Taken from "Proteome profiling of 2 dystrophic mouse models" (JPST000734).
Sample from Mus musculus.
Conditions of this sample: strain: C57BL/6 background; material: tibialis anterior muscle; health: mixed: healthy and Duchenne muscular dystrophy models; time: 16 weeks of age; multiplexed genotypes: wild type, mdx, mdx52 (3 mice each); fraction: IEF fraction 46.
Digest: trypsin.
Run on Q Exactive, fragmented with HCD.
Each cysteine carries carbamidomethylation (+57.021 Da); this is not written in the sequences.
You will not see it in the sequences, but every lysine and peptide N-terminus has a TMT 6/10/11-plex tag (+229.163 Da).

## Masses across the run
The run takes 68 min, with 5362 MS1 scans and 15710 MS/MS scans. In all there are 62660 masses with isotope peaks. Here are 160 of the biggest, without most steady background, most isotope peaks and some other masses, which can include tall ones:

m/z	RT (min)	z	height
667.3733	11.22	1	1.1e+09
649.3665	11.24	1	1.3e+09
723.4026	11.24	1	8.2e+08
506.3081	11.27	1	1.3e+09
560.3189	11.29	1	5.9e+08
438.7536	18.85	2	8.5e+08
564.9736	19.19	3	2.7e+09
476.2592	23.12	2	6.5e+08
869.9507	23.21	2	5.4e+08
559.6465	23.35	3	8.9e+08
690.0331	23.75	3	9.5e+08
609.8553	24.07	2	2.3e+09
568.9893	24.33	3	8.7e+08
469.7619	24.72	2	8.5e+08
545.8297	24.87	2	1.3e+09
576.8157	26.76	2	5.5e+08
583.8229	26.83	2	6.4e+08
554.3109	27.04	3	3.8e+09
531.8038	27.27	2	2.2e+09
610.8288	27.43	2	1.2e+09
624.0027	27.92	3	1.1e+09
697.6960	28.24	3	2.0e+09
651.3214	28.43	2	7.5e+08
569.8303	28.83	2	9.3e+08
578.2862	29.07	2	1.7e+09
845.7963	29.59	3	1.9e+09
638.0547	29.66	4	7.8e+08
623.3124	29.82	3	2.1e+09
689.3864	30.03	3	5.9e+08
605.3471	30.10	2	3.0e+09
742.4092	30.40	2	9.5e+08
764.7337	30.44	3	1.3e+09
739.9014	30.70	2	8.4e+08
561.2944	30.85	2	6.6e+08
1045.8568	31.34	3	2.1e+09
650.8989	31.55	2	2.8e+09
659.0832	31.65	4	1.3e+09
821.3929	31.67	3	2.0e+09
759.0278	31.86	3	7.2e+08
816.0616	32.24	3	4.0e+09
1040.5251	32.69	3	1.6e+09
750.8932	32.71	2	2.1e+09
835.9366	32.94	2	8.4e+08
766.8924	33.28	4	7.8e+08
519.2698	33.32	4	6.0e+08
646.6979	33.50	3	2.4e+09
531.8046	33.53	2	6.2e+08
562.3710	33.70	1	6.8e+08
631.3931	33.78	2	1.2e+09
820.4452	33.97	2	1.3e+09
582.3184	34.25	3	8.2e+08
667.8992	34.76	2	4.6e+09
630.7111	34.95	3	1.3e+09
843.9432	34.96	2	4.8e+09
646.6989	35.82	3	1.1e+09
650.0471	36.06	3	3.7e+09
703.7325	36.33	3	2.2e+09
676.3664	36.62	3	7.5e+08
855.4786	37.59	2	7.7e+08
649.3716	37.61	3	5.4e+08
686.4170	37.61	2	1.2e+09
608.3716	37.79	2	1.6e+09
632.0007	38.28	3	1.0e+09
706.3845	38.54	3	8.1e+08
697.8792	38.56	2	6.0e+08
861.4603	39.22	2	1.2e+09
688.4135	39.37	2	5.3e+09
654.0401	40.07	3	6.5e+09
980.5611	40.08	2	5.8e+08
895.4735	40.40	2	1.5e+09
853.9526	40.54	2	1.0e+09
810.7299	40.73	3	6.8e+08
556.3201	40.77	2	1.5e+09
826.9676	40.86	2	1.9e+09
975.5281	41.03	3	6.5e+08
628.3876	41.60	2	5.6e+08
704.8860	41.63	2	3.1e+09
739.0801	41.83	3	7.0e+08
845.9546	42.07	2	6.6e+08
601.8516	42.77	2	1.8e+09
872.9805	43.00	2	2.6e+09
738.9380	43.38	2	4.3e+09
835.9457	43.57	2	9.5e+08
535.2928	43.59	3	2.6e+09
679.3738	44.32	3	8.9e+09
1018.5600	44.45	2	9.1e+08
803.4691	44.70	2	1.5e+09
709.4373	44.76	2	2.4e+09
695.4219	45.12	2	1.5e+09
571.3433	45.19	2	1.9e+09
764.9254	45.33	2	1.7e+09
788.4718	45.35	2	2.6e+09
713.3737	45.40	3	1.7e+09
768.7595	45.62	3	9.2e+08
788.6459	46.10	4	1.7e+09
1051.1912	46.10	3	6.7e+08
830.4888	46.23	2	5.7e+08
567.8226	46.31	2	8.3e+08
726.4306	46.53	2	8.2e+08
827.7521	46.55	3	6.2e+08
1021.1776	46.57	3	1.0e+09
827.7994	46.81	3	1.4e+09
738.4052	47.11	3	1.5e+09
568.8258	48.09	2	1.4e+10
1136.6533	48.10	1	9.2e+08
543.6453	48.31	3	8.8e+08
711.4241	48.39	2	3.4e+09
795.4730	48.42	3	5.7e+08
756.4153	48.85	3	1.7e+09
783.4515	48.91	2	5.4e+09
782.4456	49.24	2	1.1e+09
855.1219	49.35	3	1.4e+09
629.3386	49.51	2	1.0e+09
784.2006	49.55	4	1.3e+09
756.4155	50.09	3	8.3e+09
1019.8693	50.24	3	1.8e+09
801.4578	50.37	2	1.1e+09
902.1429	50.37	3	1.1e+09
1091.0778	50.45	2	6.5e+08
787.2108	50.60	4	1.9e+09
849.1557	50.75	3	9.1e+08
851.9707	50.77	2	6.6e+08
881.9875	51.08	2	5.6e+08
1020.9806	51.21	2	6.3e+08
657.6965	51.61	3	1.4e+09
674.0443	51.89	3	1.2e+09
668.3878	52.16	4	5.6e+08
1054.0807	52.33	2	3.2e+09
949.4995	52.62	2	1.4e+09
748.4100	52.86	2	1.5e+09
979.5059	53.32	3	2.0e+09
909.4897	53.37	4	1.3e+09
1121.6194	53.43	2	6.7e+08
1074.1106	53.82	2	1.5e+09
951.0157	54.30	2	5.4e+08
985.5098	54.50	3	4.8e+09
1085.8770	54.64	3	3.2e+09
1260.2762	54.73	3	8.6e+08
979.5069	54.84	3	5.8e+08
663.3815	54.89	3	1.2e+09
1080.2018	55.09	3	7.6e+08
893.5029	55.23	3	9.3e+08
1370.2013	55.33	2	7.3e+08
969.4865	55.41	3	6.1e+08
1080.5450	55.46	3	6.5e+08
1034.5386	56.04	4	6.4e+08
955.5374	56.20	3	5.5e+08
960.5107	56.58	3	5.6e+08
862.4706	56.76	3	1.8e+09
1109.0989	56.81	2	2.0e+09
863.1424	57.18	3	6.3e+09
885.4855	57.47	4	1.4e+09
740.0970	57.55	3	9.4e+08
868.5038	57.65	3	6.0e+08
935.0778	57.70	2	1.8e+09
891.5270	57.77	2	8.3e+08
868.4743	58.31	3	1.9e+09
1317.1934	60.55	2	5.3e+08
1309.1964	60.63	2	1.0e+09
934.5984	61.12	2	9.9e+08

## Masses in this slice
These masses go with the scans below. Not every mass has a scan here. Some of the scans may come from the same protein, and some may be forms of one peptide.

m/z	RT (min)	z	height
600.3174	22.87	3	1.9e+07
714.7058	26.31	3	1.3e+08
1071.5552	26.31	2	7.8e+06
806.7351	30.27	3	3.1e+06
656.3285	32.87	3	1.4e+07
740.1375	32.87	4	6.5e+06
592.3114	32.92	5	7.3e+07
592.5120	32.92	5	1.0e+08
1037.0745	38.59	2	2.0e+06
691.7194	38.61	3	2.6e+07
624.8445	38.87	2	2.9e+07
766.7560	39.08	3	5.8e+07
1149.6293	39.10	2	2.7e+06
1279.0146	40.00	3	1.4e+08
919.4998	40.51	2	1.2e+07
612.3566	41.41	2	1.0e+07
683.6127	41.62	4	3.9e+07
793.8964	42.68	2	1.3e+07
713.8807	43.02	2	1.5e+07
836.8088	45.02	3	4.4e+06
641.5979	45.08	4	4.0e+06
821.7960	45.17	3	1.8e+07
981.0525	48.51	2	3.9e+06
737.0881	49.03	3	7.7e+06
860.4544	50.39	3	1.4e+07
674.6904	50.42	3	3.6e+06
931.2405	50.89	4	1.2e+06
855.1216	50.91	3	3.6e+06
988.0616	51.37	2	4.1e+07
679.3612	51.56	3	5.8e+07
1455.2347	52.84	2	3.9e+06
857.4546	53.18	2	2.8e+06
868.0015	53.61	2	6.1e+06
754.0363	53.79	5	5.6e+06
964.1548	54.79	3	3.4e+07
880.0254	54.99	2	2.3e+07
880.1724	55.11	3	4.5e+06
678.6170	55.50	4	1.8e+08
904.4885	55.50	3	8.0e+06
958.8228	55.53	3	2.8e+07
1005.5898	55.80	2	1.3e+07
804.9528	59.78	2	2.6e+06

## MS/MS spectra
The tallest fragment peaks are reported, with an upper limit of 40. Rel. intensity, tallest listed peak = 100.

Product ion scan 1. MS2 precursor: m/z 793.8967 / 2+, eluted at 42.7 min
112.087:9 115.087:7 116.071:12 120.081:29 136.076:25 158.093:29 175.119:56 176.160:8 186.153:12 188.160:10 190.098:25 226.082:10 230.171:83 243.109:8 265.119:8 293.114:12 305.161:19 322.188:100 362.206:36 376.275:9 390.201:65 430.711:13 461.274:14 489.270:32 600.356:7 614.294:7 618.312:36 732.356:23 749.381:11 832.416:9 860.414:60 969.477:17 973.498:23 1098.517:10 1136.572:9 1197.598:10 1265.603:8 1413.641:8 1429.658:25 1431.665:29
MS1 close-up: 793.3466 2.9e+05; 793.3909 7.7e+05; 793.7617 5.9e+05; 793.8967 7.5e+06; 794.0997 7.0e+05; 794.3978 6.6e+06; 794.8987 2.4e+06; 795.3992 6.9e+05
Interpreted peaks:
y1 175.119
y2 322.188
y4 614.294
y7 969.477
y8 1098.517
y9 1197.598
b1 390.201
b2 489.270
b3 618.312
b4 732.356
b5 860.414
b6 973.498
b7 1136.572
b8 1265.603
y1-NH3 158.093
y2-NH3 305.161
a1 362.206
a2 461.274
a5 832.416
internal-NQ 243.109
internal-YE-CO 265.119
internal-YE 293.114
immonium R-NH3 112.087
immonium F 120.081
immonium Y 136.076
cleaved tag 230.171
Possible identities: {"CVENQIYEFR": "99%"}

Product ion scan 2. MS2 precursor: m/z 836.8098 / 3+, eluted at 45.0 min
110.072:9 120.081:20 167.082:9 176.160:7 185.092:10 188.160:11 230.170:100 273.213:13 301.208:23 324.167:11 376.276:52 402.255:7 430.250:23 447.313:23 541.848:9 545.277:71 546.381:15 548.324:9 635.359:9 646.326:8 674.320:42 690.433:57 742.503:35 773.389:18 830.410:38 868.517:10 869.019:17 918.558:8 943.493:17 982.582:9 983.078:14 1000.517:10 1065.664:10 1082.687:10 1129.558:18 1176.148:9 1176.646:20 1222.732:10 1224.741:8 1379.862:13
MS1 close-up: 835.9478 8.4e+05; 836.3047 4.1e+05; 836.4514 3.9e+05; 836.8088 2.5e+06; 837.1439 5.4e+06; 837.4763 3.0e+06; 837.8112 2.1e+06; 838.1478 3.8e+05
Interpreted peaks:
y1 376.276
y2 447.313
y3 546.381
y5 742.503
y8 1082.687
y8^2 541.848
y11 1379.862
y11^2 690.433
y15^2 868.517
y17^2 982.582
b1 301.208
b2 430.250
b3 545.277
b4 674.320
b5 773.389
b6 830.410
b7 943.493
b8 1000.517
b9 1129.558
y8-NH3 1065.664
a1 273.213
a2 402.255
a4 646.326
internal-PS-H2O 167.082
internal-PS 185.092
cleaved tag 230.170
y15^2 M+1 869.019
y17^2 M+1 983.078
Possible identities: {"AEN[Deamidated]EVGIGEPSLPSRPVVAK": "99%"}

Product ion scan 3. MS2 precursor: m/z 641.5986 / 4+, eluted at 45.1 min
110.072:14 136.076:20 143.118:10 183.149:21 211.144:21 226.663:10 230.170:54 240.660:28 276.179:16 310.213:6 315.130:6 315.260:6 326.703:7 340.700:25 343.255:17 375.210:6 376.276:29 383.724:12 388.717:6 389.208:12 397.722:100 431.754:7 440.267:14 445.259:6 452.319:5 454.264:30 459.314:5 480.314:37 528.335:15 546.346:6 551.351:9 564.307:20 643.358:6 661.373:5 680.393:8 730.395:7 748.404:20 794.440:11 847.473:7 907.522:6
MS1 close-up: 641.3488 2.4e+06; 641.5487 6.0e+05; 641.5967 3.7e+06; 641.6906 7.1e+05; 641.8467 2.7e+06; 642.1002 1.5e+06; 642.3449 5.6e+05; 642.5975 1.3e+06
Interpreted peaks:
y1 376.276
b1 343.255
b2 480.314
b2^2 240.660
b3 551.351
b3^2 276.179
b4 680.393
b4^2 340.700
b5 794.440
b5^2 397.722
b6 907.522
b6^2 454.264
b8^2 564.307
y2-CH4SO 459.314
y3-CH4SO 546.346
y4-CH4SO 661.373
y5-CH4SO 748.404
y6-CH4SO 847.473
b5-H2O^2 388.717
b5-NH3^2 389.208
b6-H2O^2 445.259
a1 315.260
a2 452.319
internal-PL-CO 183.149
internal-PL 211.144
internal-PLV 310.213
internal-AEN 315.130
immonium H 110.072
immonium Y 136.076
cleaved tag 230.170
Possible identities: {"IHAENLYGISDPLVSDSM[Oxidation]K": "70%", "IHAENLYGISDP[Oxidation]LVSDSMK": "5%"}

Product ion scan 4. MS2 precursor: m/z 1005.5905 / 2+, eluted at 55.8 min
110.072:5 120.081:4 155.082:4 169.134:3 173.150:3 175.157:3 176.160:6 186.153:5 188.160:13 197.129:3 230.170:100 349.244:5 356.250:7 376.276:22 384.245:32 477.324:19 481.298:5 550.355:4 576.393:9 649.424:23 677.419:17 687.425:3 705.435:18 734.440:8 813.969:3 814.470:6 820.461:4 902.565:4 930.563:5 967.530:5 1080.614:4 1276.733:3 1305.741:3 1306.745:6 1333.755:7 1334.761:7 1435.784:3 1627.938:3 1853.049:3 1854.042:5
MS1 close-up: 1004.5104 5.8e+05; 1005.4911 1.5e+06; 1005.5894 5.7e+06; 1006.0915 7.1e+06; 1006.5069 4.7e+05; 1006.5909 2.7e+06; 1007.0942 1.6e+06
Interpreted peaks:
y1 376.276
y2 477.324
y3 576.393
y4 705.435
y5 820.461
y6 967.530
y7 1080.614
y9 1276.733
y10 1333.755
y13^2 813.969
b2 384.245
b3 481.298
b5 677.419
b6 734.440
b8 930.563
b11 1305.741
y4-H2O 687.425
a2 356.250
a5 649.424
a8 902.565
internal-GP 155.082
internal-PV-CO 169.134
internal-PV 197.129
immonium F 120.081
cleaved tag 230.170
y13^2 M+1 814.470
y10 M+1 1334.761
Possible identities: {"PGPPVGPVIFDEVTK": "99%"}

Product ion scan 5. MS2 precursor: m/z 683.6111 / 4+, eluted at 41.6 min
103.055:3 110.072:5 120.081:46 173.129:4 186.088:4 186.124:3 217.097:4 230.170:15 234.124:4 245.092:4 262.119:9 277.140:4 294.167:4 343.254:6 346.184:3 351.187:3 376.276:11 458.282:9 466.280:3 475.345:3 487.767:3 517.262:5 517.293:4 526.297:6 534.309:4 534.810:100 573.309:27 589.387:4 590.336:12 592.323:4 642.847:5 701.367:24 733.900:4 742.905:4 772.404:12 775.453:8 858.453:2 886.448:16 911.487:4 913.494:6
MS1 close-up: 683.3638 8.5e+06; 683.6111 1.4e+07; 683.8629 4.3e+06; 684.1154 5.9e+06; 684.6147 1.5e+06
Interpreted peaks:
y1 376.276
y2 475.345
y3 589.387
y5 775.453
y6^2 466.280
y7^2 534.810
y8^2 592.323
y9^2 642.847
y11^2 742.905
b1 343.254
b2 458.282
b3 573.309
b4 701.367
b5 772.404
b6 886.448
y7-NH3^2 526.297
y11-H2O^2 733.900
a6 858.453
internal-AN 186.088
internal-NF-CO 234.124
internal-NF 262.119
internal-HR 294.167
internal-HRG 351.187
immonium H 110.072
immonium F 120.081
cleaved tag 230.170
Possible identities: {"LDDQANFNVSLTN[Deamidated]HRGENVK picked at isotope +1": "85%"}

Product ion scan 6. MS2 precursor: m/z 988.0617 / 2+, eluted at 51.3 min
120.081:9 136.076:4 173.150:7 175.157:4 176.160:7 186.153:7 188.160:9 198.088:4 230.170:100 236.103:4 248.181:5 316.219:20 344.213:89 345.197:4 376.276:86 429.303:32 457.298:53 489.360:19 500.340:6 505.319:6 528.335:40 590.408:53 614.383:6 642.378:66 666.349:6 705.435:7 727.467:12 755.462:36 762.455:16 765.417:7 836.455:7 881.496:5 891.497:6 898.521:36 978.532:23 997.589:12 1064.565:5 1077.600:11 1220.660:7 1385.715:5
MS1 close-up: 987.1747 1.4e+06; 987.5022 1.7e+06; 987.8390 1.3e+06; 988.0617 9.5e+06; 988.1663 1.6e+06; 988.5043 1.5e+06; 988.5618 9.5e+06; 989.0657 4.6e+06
Interpreted peaks:
y1 376.276
y2 489.360
y3 590.408
y4 705.435
y5 762.455
y6 891.497
y7 978.532
y8 1077.600
y9 1220.660
b1 344.213
b2 457.298
b3 528.335
b4 642.378
b5 755.462
b6 898.521
b7 997.589
b11 1385.715
b6-NH3 881.496
a1 316.219
a2 429.303
a3 500.340
a4 614.383
a5 727.467
cleaved tag 230.170
Possible identities: {"NLANLE[Methyl]VSEGDTIK": "90%"}

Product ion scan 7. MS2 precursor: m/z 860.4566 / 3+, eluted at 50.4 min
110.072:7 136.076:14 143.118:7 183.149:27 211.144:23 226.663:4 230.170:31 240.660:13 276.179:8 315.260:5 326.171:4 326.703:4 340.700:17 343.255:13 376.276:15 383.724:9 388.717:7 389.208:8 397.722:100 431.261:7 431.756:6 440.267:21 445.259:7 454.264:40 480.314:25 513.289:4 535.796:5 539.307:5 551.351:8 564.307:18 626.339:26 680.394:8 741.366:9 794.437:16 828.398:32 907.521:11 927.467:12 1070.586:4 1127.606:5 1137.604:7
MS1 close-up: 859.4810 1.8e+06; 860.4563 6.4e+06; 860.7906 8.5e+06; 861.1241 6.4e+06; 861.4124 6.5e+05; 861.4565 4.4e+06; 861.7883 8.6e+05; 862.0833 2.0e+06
Interpreted peaks:
y1 376.276
y2 539.307
y3 626.339
y4 741.366
y5 828.398
y6 927.467
y8 1137.604
b1 343.255
b2 480.314
b2^2 240.660
b3 551.351
b3^2 276.179
b4 680.394
b4^2 340.700
b5 794.437
b5^2 397.722
b6 907.521
b6^2 454.264
b7 1070.586
b7^2 535.796
b8 1127.606
b8^2 564.307
b5-H2O^2 388.717
b5-NH3^2 389.208
b6-H2O^2 445.259
a1 315.260
internal-PL-CO 183.149
internal-PL 211.144
internal-DPL 326.171
immonium H 110.072
immonium Y 136.076
cleaved tag 230.170
Possible identities: {"IHAENLYGISDPLVSDSM[Dioxidation]K": "90%"}

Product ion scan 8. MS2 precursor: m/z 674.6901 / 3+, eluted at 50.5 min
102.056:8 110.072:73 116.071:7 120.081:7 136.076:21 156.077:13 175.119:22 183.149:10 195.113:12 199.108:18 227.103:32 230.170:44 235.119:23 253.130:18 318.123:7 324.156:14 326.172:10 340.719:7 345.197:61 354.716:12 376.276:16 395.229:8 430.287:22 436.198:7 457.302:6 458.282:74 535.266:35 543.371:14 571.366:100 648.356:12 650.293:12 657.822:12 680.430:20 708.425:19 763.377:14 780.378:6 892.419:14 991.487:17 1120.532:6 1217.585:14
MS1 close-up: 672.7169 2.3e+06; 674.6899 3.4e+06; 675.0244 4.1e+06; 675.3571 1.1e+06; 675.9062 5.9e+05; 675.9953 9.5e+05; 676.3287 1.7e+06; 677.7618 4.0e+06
Interpreted peaks:
y1 175.119
y3 436.198
y4 535.266
y5 650.293
y6 763.377
y7 892.419
y8 991.487
y9 1120.532
y10 1217.585
y11^2 657.822
b1 345.197
b2 458.282
b3 571.366
b4 708.425
b4^2 354.716
y2-NH3 318.123
a2 430.287
a3 543.371
a4 680.430
internal-PP 195.113
internal-PE-CO 199.108
internal-PE 227.103
internal-HP 235.119
internal-PPE 324.156
internal-PEV 326.172
immonium E 102.056
immonium H 110.072
cleaved tag 230.170
Possible identities: {"DILHPPEVELDVTCR": "99%"}

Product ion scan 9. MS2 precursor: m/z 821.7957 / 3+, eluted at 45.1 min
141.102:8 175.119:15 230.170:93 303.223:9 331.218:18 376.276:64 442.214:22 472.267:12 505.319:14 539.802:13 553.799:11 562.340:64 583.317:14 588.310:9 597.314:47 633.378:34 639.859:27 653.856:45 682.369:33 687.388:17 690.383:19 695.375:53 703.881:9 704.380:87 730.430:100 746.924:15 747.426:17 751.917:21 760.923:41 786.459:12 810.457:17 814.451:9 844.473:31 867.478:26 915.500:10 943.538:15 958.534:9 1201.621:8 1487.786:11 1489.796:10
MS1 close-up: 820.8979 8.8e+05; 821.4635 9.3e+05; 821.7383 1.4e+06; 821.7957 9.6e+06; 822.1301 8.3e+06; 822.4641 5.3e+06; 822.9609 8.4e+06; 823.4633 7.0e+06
Interpreted peaks:
y1 376.276
y2 505.319
y3 562.340
y4 633.378
y5 730.430
y6 844.473
b2 442.214
b5^2 472.267
b6^2 553.799
b7^2 597.314
b8^2 653.856
b9^2 704.380
b10^2 760.923
b11^2 810.457
b12^2 867.478
b7-H2O^2 588.310
b9-H2O^2 695.375
b10-H2O^2 751.917
cleaved tag 230.170
Possible identities: {"D[Dehydrated]DSGKYSLTLVNPAGEK": "45%", "DD[Dehydrated]SGKYSLTLVNPAGEK": "45%"}

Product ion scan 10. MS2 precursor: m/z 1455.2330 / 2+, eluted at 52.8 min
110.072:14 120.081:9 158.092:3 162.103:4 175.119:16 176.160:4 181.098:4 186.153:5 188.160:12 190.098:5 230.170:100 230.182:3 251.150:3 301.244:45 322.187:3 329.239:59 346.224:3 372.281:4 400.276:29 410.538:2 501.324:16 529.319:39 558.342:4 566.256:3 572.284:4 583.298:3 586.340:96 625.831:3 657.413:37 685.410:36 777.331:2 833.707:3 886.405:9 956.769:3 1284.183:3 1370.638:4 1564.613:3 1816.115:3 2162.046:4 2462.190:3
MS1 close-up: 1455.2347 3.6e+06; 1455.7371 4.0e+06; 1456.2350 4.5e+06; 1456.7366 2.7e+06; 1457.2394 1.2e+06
Interpreted peaks:
y1 175.119
y2 322.187
y4 572.284
y7 886.405
b1 329.239
b2 400.276
b3 529.319
b4 586.340
b5 685.410
y1-NH3 158.092
a1 301.244
a2 372.281
a3 501.324
a4 558.342
a5 657.413
internal-HL 251.150
internal-PTTEH 566.256
immonium H 110.072
immonium F 120.081
cleaved tag 230.170
Possible identities: {"VAEGVPTTEHLLTGLM[Oxidation]EGQEYSFR": "90%"}

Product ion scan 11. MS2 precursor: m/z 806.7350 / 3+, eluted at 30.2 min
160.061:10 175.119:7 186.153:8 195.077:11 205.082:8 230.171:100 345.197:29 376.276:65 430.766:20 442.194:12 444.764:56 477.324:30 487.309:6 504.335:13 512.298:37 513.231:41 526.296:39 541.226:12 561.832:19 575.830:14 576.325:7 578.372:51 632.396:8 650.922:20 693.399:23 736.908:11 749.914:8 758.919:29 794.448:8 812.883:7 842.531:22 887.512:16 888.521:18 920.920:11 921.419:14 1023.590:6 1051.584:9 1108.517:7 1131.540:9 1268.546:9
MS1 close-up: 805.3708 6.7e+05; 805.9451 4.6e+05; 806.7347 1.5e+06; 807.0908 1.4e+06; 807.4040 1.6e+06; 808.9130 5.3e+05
Interpreted peaks:
y1 376.276
y2 477.324
y3 578.372
y4 693.399
y5 794.448
y8 1108.517
y9 1268.546
b1 345.197
b4 888.521
b4^2 444.764
b5 1051.584
b5^2 526.296
b6^2 575.830
b10^2 812.883
b12^2 920.920
a5 1023.590
cleaved tag 230.171
b12^2 M+1 921.419
Possible identities: {"DKGEYVCD[Dehydrated]CGTDTTK": "85%"}

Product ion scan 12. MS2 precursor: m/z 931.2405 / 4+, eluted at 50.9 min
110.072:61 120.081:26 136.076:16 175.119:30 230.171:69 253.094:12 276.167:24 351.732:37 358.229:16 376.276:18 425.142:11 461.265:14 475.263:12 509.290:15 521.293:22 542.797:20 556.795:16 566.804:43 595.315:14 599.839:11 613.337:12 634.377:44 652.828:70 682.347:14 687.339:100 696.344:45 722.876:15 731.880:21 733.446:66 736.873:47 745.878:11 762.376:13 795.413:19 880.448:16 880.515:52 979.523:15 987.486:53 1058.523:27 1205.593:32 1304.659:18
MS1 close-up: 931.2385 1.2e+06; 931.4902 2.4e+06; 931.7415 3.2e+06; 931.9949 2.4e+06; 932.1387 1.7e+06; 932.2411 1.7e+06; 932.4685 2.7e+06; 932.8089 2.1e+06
Interpreted peaks:
y1 175.119
y7 880.448
y8 979.523
b2^2 351.732
b4^2 475.263
b5^2 556.795
b6^2 613.337
y6-NH3 762.376
immonium Y 136.076
cleaved tag 230.171
Possible identities: {"KDSCYLTW[Trp->Kynurenin]KEPLDDGGSVVTNYVVER": "35%"}

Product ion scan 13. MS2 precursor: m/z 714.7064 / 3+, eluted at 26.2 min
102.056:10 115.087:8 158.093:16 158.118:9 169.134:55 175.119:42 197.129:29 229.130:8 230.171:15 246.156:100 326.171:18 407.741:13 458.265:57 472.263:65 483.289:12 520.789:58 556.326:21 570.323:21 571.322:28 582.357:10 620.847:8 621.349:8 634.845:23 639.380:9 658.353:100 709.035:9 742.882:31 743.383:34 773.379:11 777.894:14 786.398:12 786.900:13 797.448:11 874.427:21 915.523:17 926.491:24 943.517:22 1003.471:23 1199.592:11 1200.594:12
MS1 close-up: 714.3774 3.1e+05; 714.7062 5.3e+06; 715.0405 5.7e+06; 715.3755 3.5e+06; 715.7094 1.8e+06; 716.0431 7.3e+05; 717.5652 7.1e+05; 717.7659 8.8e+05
Interpreted peaks:
y1 175.119
y2 246.156
y5 571.322
y6 658.353
y7 773.379
y8 874.427
y9 1003.471
y11 1199.592
b6^2 407.741
b7 943.517
b7^2 472.263
b8^2 520.789
b9^2 570.323
b10^2 634.845
b12^2 742.882
b13^2 786.398
y1-NH3 158.093
y2-NH3 229.130
b2-NH3 483.289
b3-NH3 582.357
b4-NH3 639.380
b6-NH3 797.448
b7-NH3 926.491
a7 915.523
parent-NH3^3 709.035
internal-PV-CO 169.134
internal-PV 197.129
internal-EPV 326.171
immonium E 102.056
cleaved tag 230.171
b12^2 M+1 743.383
b13^2 M+1 786.900
y11 M+1 1200.594
Possible identities: {"NRVGTGEPVETDSPVEAR": "99%"}

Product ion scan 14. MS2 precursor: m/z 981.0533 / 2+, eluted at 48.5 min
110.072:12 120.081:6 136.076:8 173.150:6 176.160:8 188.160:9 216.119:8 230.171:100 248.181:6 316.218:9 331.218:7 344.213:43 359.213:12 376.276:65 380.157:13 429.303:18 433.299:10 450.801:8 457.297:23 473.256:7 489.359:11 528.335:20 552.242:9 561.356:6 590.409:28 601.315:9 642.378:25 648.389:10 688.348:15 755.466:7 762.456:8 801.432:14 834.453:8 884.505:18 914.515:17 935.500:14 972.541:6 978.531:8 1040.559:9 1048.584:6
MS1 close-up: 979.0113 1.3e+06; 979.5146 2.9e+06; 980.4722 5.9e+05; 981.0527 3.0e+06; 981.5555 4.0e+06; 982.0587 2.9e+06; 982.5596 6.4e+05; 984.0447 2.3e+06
Compared with scan 6, the neutral mass is about 14.02 Da lighter. Recurring here: that scan's b3, b4, b5, y1, y2, y3, y5 and y7. Moved by the same mass: that scan's b6 to 884.505.
Interpreted peaks:
y1 376.276
y2 489.359
y3 590.409
y5 762.456
y7 978.531
b1 344.213
b2 457.297
b3 528.335
b4 642.378
b5 755.466
b6 884.505
a1 316.218
a2 429.303
parent-NH3^2 972.541
cleaved tag 230.171
Possible identities: {"NLANLEVSEGDTIK": "99%"}

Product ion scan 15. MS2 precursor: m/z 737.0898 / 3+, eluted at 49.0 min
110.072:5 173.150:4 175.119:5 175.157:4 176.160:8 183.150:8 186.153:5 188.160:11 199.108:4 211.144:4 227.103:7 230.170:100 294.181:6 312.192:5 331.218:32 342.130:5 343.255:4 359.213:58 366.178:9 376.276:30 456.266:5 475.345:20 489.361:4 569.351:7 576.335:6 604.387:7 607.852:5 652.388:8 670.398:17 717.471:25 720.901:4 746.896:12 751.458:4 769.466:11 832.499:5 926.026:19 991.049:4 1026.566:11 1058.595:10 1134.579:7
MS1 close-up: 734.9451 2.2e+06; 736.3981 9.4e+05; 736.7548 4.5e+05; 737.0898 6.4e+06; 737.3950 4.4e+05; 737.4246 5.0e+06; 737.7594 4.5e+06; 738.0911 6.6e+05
Interpreted peaks: -
Possible identities: no confident match

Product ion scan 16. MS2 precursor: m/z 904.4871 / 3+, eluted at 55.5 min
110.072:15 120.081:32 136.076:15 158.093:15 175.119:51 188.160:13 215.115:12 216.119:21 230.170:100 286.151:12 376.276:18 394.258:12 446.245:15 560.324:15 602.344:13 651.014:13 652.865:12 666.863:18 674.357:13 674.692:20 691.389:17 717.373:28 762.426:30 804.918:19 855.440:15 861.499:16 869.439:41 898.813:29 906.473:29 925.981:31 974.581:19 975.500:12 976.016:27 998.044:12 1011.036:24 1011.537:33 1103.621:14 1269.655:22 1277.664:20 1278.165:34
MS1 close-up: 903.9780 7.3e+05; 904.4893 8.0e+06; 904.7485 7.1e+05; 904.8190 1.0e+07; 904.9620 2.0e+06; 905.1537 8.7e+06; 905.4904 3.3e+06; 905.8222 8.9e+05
Interpreted peaks:
y1 175.119
y5 691.389
y6 762.426
y7 861.499
y8 974.581
y9 1103.621
y14^2 998.044
b2 446.245
b3 602.344
b4 717.373
b7^2 666.863
b9^2 804.918
b10^2 869.439
b11^2 925.981
b13^2 1011.036
y1-NH3 158.093
y2-NH3 286.151
y5-NH3 674.357
parent-NH3^3 898.813
immonium F 120.081
cleaved tag 230.170
b13^2 M+1 1011.537
Possible identities: {"SERDEKEFEELVAFIQQR": "99%"}

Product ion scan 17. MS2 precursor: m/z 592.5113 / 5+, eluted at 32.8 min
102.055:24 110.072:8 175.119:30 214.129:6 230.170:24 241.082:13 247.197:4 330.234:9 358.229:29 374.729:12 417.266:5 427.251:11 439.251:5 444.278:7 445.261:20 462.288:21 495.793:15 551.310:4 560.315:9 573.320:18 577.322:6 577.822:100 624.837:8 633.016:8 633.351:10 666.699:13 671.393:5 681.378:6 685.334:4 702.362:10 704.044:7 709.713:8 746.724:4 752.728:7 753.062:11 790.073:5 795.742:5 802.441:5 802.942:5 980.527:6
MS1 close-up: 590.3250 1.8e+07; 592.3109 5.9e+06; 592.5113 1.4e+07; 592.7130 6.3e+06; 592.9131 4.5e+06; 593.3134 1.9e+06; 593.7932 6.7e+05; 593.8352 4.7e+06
Interpreted peaks:
y1 175.119
y4^2 374.729
y5^2 439.251
y6^2 495.793
y7^2 560.315
y8^2 624.837
y9^2 681.378
y11^2 802.441
y13^3 633.016
y14^3 666.699
y15^3 709.713
y16^3 752.728
y17^3 795.742
b1 358.229
b2 445.261
b3 573.320
b4 702.362
y7-H2O^2 551.310
b2-H2O 427.251
b4-NH3 685.334
a1 330.234
a2 417.266
immonium E 102.055
immonium H 110.072
cleaved tag 230.170
y13^3 M+1 633.351
y16^3 M+1 753.062
y11^2 M+1 802.942
Possible identities: {"QSQEEETHRLEIEELEKSER picked at isotope +1": "99%"}

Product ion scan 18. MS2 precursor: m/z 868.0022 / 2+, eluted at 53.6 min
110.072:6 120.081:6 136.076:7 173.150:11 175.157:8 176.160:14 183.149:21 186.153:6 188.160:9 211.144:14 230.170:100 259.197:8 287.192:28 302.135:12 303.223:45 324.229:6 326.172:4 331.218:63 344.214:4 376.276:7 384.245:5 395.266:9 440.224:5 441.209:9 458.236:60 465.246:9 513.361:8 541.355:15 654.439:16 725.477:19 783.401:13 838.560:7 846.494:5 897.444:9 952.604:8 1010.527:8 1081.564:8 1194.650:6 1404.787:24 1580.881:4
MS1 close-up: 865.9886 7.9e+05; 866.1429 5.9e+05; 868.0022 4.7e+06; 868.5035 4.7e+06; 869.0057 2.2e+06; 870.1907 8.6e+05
Interpreted peaks:
y3 302.135
y4 458.236
y7 783.401
y8 897.444
y9 1010.527
y10 1081.564
y11 1194.650
y13 1404.787
b1 331.218
b3 541.355
b4 654.439
b5 725.477
b6 838.560
b7 952.604
y4-H2O 440.224
y4-NH3 441.209
a1 303.223
a3 513.361
internal-PI-CO 183.149
internal-PI 211.144
internal-PIL 324.229
internal-PID 326.172
internal-PILA 395.266
cleaved tag 230.170
Possible identities: {"TPILAINPIDRPGE": "99%"}

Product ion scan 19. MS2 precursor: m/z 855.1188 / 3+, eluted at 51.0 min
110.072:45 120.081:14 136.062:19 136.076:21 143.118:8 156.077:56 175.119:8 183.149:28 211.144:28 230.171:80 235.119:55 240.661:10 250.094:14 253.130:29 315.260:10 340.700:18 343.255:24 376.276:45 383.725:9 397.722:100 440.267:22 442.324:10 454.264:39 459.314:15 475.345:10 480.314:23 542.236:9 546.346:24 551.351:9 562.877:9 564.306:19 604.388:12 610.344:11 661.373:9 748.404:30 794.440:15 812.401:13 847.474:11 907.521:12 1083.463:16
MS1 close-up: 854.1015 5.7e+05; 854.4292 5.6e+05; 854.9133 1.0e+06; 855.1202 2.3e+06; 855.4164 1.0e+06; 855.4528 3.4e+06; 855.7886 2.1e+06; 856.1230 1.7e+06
Relative to scan 7, the neutral mass is about 16.01 Da lighter. Shared peaks include scan 7's b3, b4^2, b5, b5^2, b6, b6^2, b8^2 and y1. Moved by the same mass: that scan's y5 to 812.401.
Interpreted peaks:
y1 376.276
y3 610.344
y5 812.401
b1 343.255
b2 480.314
b2^2 240.661
b3 551.351
b4^2 340.700
b5 794.440
b5^2 397.722
b6 907.521
b6^2 454.264
b8^2 564.306
y2-CH4SO 459.314
y3-CH4SO 546.346
y4-CH4SO 661.373
y5-CH4SO 748.404
y6-CH4SO 847.474
a1 315.260
internal-PL-CO 183.149
internal-PL 211.144
immonium H 110.072
immonium Y 136.076
cleaved tag 230.171
Possible identities: {"IHAENLYGISDPLVSDSM[Oxidation]K": "99%"}

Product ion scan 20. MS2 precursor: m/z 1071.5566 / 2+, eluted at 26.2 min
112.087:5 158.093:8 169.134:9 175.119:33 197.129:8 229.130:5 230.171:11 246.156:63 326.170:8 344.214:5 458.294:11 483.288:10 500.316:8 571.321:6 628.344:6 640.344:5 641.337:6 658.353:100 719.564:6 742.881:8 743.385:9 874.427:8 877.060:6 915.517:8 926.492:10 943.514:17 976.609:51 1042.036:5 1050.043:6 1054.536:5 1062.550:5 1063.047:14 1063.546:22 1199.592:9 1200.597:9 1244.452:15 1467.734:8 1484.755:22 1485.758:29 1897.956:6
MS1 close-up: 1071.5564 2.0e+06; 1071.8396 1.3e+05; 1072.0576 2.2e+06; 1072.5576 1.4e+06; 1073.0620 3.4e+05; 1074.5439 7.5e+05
The same neutral mass as scan 13, at another charge and at about the same time. Shared peaks include scan 13's b7, b12^2, y1, y2, y5, y6, y8 and y11.
Interpreted peaks:
y1 175.119
y2 246.156
y5 571.321
y6 658.353
y8 874.427
y11 1199.592
b1 344.214
b2 500.316
b7 943.514
b12 1484.755
b12^2 742.881
y1-NH3 158.093
y2-NH3 229.130
y6-H2O 640.344
b2-NH3 483.288
b7-NH3 926.492
b12-NH3 1467.734
a7 915.517
parent-H2O^2 1062.550
parent-NH3^2 1063.047
internal-PV-CO 169.134
internal-PV 197.129
internal-EPV 326.170
immonium R-NH3 112.087
cleaved tag 230.171
b12^2 M+1 743.385
parent-NH3^2 M+1 1063.546
y11 M+1 1200.597
b12 M+1 1485.758
Possible identities: {"NRVGTGEPVETDSPVEAR": "90%"}

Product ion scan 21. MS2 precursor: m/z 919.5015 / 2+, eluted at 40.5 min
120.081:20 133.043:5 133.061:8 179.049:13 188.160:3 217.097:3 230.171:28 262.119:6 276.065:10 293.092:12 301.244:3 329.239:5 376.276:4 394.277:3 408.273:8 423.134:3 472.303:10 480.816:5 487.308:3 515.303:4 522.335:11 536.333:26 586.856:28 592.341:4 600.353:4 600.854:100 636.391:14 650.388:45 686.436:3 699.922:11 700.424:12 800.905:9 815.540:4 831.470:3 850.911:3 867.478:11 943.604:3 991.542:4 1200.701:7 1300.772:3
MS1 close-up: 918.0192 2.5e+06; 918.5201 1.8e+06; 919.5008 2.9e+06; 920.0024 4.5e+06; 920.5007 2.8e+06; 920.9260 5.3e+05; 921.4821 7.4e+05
Interpreted peaks:
y1 179.049
y2 293.092
b1 329.239
b3 815.540
b4 943.604
b5^2 536.333
b6 1200.701
b6^2 600.854
b7^2 650.388
b8^2 699.922
y2-NH3 276.065
y3-NH3 423.134
b6-NH3^2 592.341
a1 301.244
internal-FN 262.119
internal-KE 487.308
immonium F 120.081
immonium C(cam) 133.043
cleaved tag 230.171
b8^2 M+1 700.424
Possible identities: {"VKEQQEVVFNC": "99%"}

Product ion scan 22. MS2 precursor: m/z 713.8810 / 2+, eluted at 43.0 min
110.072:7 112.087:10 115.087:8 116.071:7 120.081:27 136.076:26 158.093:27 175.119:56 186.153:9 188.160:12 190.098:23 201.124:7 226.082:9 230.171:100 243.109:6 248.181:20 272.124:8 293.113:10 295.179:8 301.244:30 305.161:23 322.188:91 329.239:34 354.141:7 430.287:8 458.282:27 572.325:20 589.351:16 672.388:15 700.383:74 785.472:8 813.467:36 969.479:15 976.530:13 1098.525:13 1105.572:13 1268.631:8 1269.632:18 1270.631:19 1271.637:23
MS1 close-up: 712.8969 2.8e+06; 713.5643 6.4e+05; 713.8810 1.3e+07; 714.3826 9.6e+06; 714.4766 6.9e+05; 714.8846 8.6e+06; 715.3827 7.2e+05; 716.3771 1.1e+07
Compared with scan 1, this peptide measures about 160.03 Da lighter. Shared peaks include scan 1's y1, y2, y7 and y8. Moved by the same mass: that scan's b2 to 329.239 (b1 here), b3 to 458.282 (b2 here), b4 to 572.325 (b3 here), b5 to 700.383 (b4 here), b6 to 813.467 (b5 here).
Interpreted peaks:
y1 175.119
y2 322.188
y7 969.479
y8 1098.525
b1 329.239
b2 458.282
b3 572.325
b4 700.383
b5 813.467
b6 976.530
b7 1105.572
y1-NH3 158.093
y2-NH3 305.161
a1 301.244
a2 430.287
a4 672.388
a5 785.472
internal-NQ 243.109
internal-YE 293.113
immonium R-NH3 112.087
immonium F 120.081
immonium Y 136.076
cleaved tag 230.171
Possible identities: {"VENQIYEFR": "99%"}

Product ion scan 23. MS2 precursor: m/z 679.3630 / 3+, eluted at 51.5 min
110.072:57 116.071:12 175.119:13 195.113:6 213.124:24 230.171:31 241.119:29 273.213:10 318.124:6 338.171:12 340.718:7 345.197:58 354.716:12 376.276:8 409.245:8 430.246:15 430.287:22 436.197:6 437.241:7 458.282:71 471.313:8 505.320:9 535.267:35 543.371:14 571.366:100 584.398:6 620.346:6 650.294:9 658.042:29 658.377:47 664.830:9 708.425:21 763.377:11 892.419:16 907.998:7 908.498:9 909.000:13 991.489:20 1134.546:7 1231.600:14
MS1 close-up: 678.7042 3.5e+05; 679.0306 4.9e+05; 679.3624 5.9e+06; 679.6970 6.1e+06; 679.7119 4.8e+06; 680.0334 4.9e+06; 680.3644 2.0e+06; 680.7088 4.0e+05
Compared with scan 8, this peptide measures about 14.02 Da heavier. Recurring here: scan 8's b4^2, y1, y3, y4, y5, y6, y7 and y8. Moved by the same mass, divided by the ion's charge: scan 8's y9 to 1134.546, y10 to 1231.600, y11^2 to 664.830.
Interpreted peaks:
y1 175.119
y3 436.197
y4 535.267
y5 650.294
y6 763.377
y7 892.419
y8 991.489
y9 1134.546
y10 1231.600
y11^2 664.830
b1 345.197
b2 458.282
b3 571.366
b4 708.425
b4^2 354.716
y2-NH3 318.124
a2 430.287
a3 543.371
internal-PP 195.113
internal-PE[Methyl]-CO 213.124
internal-PE[Methyl] 241.119
internal-PPE[Methyl] 338.171
internal-PPE[Methyl]V 437.241
immonium H 110.072
cleaved tag 230.171
Possible identities: {"DILHPPE[Methyl]VELDVTCR": "90%"}

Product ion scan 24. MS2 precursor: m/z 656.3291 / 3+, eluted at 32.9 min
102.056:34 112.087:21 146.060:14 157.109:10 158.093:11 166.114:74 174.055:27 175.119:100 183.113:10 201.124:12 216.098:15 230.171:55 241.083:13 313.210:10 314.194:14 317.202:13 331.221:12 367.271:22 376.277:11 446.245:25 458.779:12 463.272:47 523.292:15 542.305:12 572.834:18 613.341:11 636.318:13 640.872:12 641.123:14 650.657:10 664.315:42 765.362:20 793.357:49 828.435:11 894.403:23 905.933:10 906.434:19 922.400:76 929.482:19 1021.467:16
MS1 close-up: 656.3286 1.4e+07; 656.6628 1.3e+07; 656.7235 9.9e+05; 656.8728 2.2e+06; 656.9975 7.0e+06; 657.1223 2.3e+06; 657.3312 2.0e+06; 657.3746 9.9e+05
Interpreted peaks:
y1 175.119
y2 331.221
y2^2 166.114
y9^2 523.292
b1 317.202
b2 446.245
b3 664.315
b4 793.357
b5 922.400
b6 1021.467
y1-H2O 157.109
y1-NH3 158.093
y2-H2O 313.210
y2-NH3 314.194
y4-NH3 542.305
y5-NH3 613.341
y7-NH3 828.435
y8-NH3 929.482
a3 636.318
a4 765.362
a5 894.403
parent-NH3^3 650.657
internal-VT-H2O 183.113
internal-VT 201.124
internal-TN 216.098
immonium E 102.056
immonium R-NH3 112.087
cleaved tag 230.171
Possible identities: {"SEW[Dioxidation]EEVTNTAVERR": "90%"}

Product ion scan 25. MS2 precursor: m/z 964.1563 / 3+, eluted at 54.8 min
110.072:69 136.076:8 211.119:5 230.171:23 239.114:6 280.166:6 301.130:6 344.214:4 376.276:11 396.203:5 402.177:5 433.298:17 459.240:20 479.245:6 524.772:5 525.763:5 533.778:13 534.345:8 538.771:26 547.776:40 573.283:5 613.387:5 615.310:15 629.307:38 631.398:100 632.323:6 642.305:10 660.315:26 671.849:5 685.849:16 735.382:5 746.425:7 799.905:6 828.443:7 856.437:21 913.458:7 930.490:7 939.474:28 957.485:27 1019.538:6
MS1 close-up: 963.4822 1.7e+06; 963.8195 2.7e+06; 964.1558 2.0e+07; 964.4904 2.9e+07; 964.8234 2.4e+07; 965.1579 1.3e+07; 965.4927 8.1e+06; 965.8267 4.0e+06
Interpreted peaks:
y1 376.276
y2 433.298
y3 534.345
y4 631.398
y5 746.425
y7 1019.538
b1 344.214
b2 459.240
b4 573.283
b5 660.315
b7 856.437
b8 957.485
b9^2 547.776
b10^2 629.307
b11^2 685.849
b12^2 735.382
b13^2 799.905
y4-H2O 613.387
y6-H2O 930.490
b5-H2O 642.305
b8-H2O 939.474
b9-H2O^2 538.771
a5 632.323
a7 828.443
internal-TH-CO 211.119
internal-TH 239.114
internal-HY 301.130
internal-THY 402.177
immonium H 110.072
immonium Y 136.076
cleaved tag 230.171
Possible identities: {"NDGGSPVTHYIVECLAW[Oxidation]DPTGK": "75%"}

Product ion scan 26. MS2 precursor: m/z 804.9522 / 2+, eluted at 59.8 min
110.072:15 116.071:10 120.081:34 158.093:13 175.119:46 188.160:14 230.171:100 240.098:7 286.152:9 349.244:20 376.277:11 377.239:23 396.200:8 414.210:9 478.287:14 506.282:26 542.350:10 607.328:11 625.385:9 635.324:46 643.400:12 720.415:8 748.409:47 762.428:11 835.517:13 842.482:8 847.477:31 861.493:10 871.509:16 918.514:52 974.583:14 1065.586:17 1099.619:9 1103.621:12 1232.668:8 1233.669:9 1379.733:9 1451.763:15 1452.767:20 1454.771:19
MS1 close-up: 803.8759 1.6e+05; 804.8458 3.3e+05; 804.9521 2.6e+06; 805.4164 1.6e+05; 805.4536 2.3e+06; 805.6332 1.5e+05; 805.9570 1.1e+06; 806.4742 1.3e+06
Relative to scan 16, this peptide measures about 1102.55 Da lighter. The peaks in common include that scan's y1, y6, y7, y8 and y9.
Interpreted peaks:
y1 175.119
y6 762.428
y7 861.493
y8 974.583
y9 1103.621
y10 1232.668
b1 377.239
b2 506.282
b3 635.324
b4 748.409
b5 847.477
b6 918.514
b7 1065.586
y1-NH3 158.093
y2-NH3 286.152
y3-NH3 414.210
a1 349.244
a2 478.287
a3 607.328
a4 720.415
immonium F 120.081
cleaved tag 230.171
y10 M+1 1233.669
Possible identities: {"FEELVAFIQQR": "99%"}

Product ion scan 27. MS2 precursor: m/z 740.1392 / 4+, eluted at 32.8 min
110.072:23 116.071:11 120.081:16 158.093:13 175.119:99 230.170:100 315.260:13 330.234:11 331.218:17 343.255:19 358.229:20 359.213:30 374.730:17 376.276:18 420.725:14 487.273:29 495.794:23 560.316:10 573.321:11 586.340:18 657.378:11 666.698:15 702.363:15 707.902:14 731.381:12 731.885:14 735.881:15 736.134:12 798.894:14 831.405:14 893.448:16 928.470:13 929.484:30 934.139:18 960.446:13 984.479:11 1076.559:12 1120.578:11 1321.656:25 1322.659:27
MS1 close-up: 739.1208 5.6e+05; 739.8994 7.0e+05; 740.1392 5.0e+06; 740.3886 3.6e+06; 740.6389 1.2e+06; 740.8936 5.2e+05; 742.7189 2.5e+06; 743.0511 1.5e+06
Interpreted peaks:
y1 175.119
y4^2 374.730
y6^2 495.794
y7^2 560.316
y14^3 666.698
b1 358.229
b3 573.321
b4 702.363
b5 831.405
b6 960.446
b11^2 798.894
b14^2 984.479
b19^3 928.470
y1-NH3 158.093
a1 330.234
parent-NH3^4 735.881
immonium H 110.072
cleaved tag 230.170
parent-NH3^4 M+1 736.134
Possible identities: {"QSQEEETHRLEIEELEKSER": "99%"}
Probably mixed in: EQVANSAFVER [z=2] - b2 487.273, b3 586.340, b4 657.378, y8 893.448, b7 929.484, b8 1076.559, y10 1120.578

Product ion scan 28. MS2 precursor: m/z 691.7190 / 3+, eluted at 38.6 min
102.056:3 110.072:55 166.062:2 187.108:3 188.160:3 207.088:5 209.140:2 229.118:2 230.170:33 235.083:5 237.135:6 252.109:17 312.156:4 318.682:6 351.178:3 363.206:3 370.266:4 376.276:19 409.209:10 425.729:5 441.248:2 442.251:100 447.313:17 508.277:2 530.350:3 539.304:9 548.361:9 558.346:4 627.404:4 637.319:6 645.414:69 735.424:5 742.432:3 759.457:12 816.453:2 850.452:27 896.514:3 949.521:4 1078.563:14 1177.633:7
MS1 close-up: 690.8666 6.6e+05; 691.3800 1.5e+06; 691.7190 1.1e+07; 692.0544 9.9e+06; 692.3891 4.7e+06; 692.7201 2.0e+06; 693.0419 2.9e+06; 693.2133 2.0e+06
Interpreted peaks:
y1 376.276
y2 447.313
y3 548.361
y4 645.414
y5 759.457
y6 896.514
y13^2 816.453
b2 442.251
b3 539.304
b5 735.424
b6 850.452
b7 949.521
b8 1078.563
b9 1177.633
y3-H2O 530.350
y4-H2O 627.404
y5-NH3 742.432
internal-VH-CO 209.140
internal-VE 229.118
internal-VH 237.135
internal-HN 252.109
internal-PVD 312.156
internal-VHN 351.178
internal-DPPV 409.209
internal-PPVDV 508.277
internal-PPVDVE 637.319
immonium E 102.056
immonium H 110.072
cleaved tag 230.170
Possible identities: {"PDPPVDVEVHNPTAK": "99%"}

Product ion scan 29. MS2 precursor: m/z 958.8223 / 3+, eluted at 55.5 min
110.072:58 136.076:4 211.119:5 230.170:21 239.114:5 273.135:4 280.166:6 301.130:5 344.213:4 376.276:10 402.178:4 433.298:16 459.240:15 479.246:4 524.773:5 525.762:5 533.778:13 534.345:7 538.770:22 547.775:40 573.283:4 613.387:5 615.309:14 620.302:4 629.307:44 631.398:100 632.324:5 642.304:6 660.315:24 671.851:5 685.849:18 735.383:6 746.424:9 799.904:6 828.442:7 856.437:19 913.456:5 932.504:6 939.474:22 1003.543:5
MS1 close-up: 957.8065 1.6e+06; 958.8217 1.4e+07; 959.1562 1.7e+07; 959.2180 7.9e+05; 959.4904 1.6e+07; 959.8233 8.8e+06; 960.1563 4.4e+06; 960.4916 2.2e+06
Interpreted peaks:
y1 376.276
y2 433.298
y3 534.345
y4 631.398
y5 746.424
y6 932.504
y7 1003.543
b1 344.213
b2 459.240
b4 573.283
b5 660.315
b7 856.437
b9^2 547.775
b10^2 629.307
b11^2 685.849
b12^2 735.383
b13^2 799.904
y4-H2O 613.387
b5-H2O 642.304
b8-H2O 939.474
b9-H2O^2 538.770
b10-H2O^2 620.302
a5 632.324
a7 828.442
internal-TH-CO 211.119
internal-TH 239.114
internal-HY-CO 273.135
internal-HY 301.130
internal-THY 402.178
immonium H 110.072
immonium Y 136.076
cleaved tag 230.170
Possible identities: {"NDGGSPVTHYIVECLAWDPTGK": "99%"}

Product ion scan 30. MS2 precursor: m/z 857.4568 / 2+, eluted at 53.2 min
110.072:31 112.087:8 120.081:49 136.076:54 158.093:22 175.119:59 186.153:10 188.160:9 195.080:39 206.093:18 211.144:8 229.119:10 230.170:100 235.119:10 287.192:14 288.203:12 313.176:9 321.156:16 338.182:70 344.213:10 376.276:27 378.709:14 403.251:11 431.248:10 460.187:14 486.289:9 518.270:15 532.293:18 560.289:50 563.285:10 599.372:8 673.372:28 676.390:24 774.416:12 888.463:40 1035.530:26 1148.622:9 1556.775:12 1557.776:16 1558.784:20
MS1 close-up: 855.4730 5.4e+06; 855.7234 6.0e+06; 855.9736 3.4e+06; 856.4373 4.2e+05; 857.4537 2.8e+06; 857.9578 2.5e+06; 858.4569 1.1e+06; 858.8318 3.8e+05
Interpreted peaks:
y1 175.119
y2 338.182
b1 287.192
b2 344.213
b3 431.248
b4 560.289
b5 673.372
b6 774.416
b7 888.463
b8 1035.530
b9 1148.622
y1-NH3 158.093
y2-NH3 321.156
a3 403.251
a4 532.293
internal-VE 229.119
immonium R-NH3 112.087
immonium F 120.081
immonium Y 136.076
cleaved tag 230.170
Possible identities: {"GGSEITNFIVEYR": "99%"}

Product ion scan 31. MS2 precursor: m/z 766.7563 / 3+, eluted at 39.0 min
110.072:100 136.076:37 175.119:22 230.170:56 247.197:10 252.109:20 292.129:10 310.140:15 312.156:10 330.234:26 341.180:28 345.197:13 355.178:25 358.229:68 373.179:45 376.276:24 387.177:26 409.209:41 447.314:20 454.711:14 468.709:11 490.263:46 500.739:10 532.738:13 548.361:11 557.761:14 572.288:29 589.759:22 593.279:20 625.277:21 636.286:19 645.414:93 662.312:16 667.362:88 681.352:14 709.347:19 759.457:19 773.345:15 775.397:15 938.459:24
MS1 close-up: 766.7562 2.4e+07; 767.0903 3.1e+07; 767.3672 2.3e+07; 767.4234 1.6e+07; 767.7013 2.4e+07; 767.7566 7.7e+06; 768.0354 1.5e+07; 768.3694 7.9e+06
Relative to scan 28, the neutral mass is about 225.11 Da heavier. The peaks in common include scan 28's y1, y2, y3, y4 and y5. Shifted by that mass: that scan's b2 to 667.362 (b4 here).
Interpreted peaks:
y1 376.276
y2 447.314
y3 548.361
y4 645.414
y5 759.457
b1 358.229
b4 667.362
a1 330.234
internal-PPD 310.140
internal-PVD 312.156
internal-DPPV 409.209
immonium H 110.072
cleaved tag 230.170
Possible identities: {"QPPDPPVDVEVHNPTAK": "90%"}

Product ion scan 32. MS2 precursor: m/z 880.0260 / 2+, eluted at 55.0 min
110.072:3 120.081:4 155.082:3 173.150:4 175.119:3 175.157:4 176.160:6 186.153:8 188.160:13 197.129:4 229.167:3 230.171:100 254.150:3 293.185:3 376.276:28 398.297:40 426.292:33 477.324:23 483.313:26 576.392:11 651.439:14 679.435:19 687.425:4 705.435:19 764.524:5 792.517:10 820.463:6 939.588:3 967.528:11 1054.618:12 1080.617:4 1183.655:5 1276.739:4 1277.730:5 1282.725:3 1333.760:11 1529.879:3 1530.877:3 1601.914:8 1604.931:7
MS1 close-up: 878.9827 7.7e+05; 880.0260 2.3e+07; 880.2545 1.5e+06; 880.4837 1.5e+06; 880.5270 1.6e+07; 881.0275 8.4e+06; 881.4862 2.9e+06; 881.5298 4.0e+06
Compared with scan 4, this peptide measures about 251.13 Da lighter. Shared peaks include that scan's y2, y3, y4, y5, y6, y7, y9 and y10. Shifted by that mass: that scan's b5 to 426.292 (b2 here), b6 to 483.313 (b3 here), b8 to 679.435 (b5 here), b11 to 1054.618 (b8 here).
Interpreted peaks:
y1 376.276
y2 477.324
y3 576.392
y4 705.435
y5 820.463
y6 967.528
y7 1080.617
y9 1276.739
y10 1333.760
b2 426.292
b3 483.313
b5 679.435
b6 792.517
b7 939.588
b8 1054.618
b9 1183.655
b10 1282.725
y4-H2O 687.425
a2 398.297
a5 651.439
a6 764.524
internal-GP 155.082
internal-PV 197.129
internal-VGP 254.150
immonium F 120.081
cleaved tag 230.171
Possible identities: {"PVGPVIFDEVTK": "99%"}

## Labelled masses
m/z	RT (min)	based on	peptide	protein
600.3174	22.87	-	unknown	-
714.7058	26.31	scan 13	NRVGTGEPVETDSPVEAR	Ttn
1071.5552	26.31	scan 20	NRVGTGEPVETDSPVEAR	Ttn
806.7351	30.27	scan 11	DKGEYVCD[Dehydrated]CGTDTTK	Ttn
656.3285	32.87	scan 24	SEW[Dioxidation]EEVTNTAVERR	Ttn
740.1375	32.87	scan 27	QSQEEETHRLEIEELEKSER	Ttn
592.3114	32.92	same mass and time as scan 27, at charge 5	QSQEEETHRLEIEELEKSER	Ttn
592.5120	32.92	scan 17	QSQEEETHRLEIEELEKSER picked at isotope +1	Ttn
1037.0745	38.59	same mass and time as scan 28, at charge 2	PDPPVDVEVHNPTAK	Ttn
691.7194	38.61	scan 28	PDPPVDVEVHNPTAK	Ttn
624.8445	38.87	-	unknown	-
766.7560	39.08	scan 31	QPPDPPVDVEVHNPTAK	Ttn
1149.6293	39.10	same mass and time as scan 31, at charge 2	QPPDPPVDVEVHNPTAK	Ttn
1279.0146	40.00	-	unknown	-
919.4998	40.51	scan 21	VKEQQEVVFNC	Ttn
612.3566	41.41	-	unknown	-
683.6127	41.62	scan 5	LDDQANFNVSLTN[Deamidated]HRGENVK picked at isotope +1	Ttn
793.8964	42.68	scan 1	CVENQIYEFR	Ttn
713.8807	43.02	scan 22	VENQIYEFR	Ttn
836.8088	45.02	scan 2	AEN[Deamidated]EVGIGEPSLPSRPVVAK	Ttn
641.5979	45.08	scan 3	IHAENLYGISDPLVSDSM[Oxidation]K (uncertain)	Ttn, if the peptide is right
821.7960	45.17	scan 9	D[Dehydrated]DSGKYSLTLVNPAGEK (site uncertain)	Ttn
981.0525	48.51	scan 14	NLANLEVSEGDTIK	Ttn
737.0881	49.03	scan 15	unknown	-
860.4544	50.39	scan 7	IHAENLYGISDPLVSDSM[Dioxidation]K	Ttn
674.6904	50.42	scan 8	DILHPPEVELDVTCR	Ttn
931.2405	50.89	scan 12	KDSCYLTW[Trp->Kynurenin]KEPLDDGGSVVTNYVVER (only a guess)	Ttn, if the peptide is right
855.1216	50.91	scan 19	IHAENLYGISDPLVSDSM[Oxidation]K	Ttn
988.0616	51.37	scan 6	NLANLE[Methyl]VSEGDTIK	Ttn
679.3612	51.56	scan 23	DILHPPE[Methyl]VELDVTCR	Ttn
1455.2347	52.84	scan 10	VAEGVPTTEHLLTGLM[Oxidation]EGQEYSFR	Ttn
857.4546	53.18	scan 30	GGSEITNFIVEYR	Ttn
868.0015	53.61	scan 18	TPILAINPIDRPGE	Ttn
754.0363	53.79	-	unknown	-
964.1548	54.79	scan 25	NDGGSPVTHYIVECLAW[Oxidation]DPTGK (uncertain)	Ttn, if the peptide is right
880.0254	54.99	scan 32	PVGPVIFDEVTK	Ttn
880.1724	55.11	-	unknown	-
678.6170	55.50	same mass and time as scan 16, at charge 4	SERDEKEFEELVAFIQQR	Ttn
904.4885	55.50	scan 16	SERDEKEFEELVAFIQQR	Ttn
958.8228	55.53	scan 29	NDGGSPVTHYIVECLAWDPTGK	Ttn
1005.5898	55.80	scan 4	PGPPVGPVIFDEVTK	Ttn
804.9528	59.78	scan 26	FEELVAFIQQR	Ttn

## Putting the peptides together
- Scans 1, 2, 4, 5, 6, 7, 8, 9, 10, 11, 13, 14, 16, 17, 18, 19, 20, 21, 22, 23, 24, 26, 27, 28, 29, 30, 31 and 32: 23 peptides of Titin (Ttn, A2ASS6). These scans cover residues 9503-9537, 13516-13530, 14257-14270, 14440-14450, 14492-14511, 14957-14974, 15822-15845, 16367-16383, 17333-17346, 17826-17847, 18701-18715, 18775-18793, 19690-19704, 19818-19830, 19879-19892, 19954-19963, 20261-20280 and 20460-20476 of its 35213 residues. Scans 3, 12 and 25 may belong here too.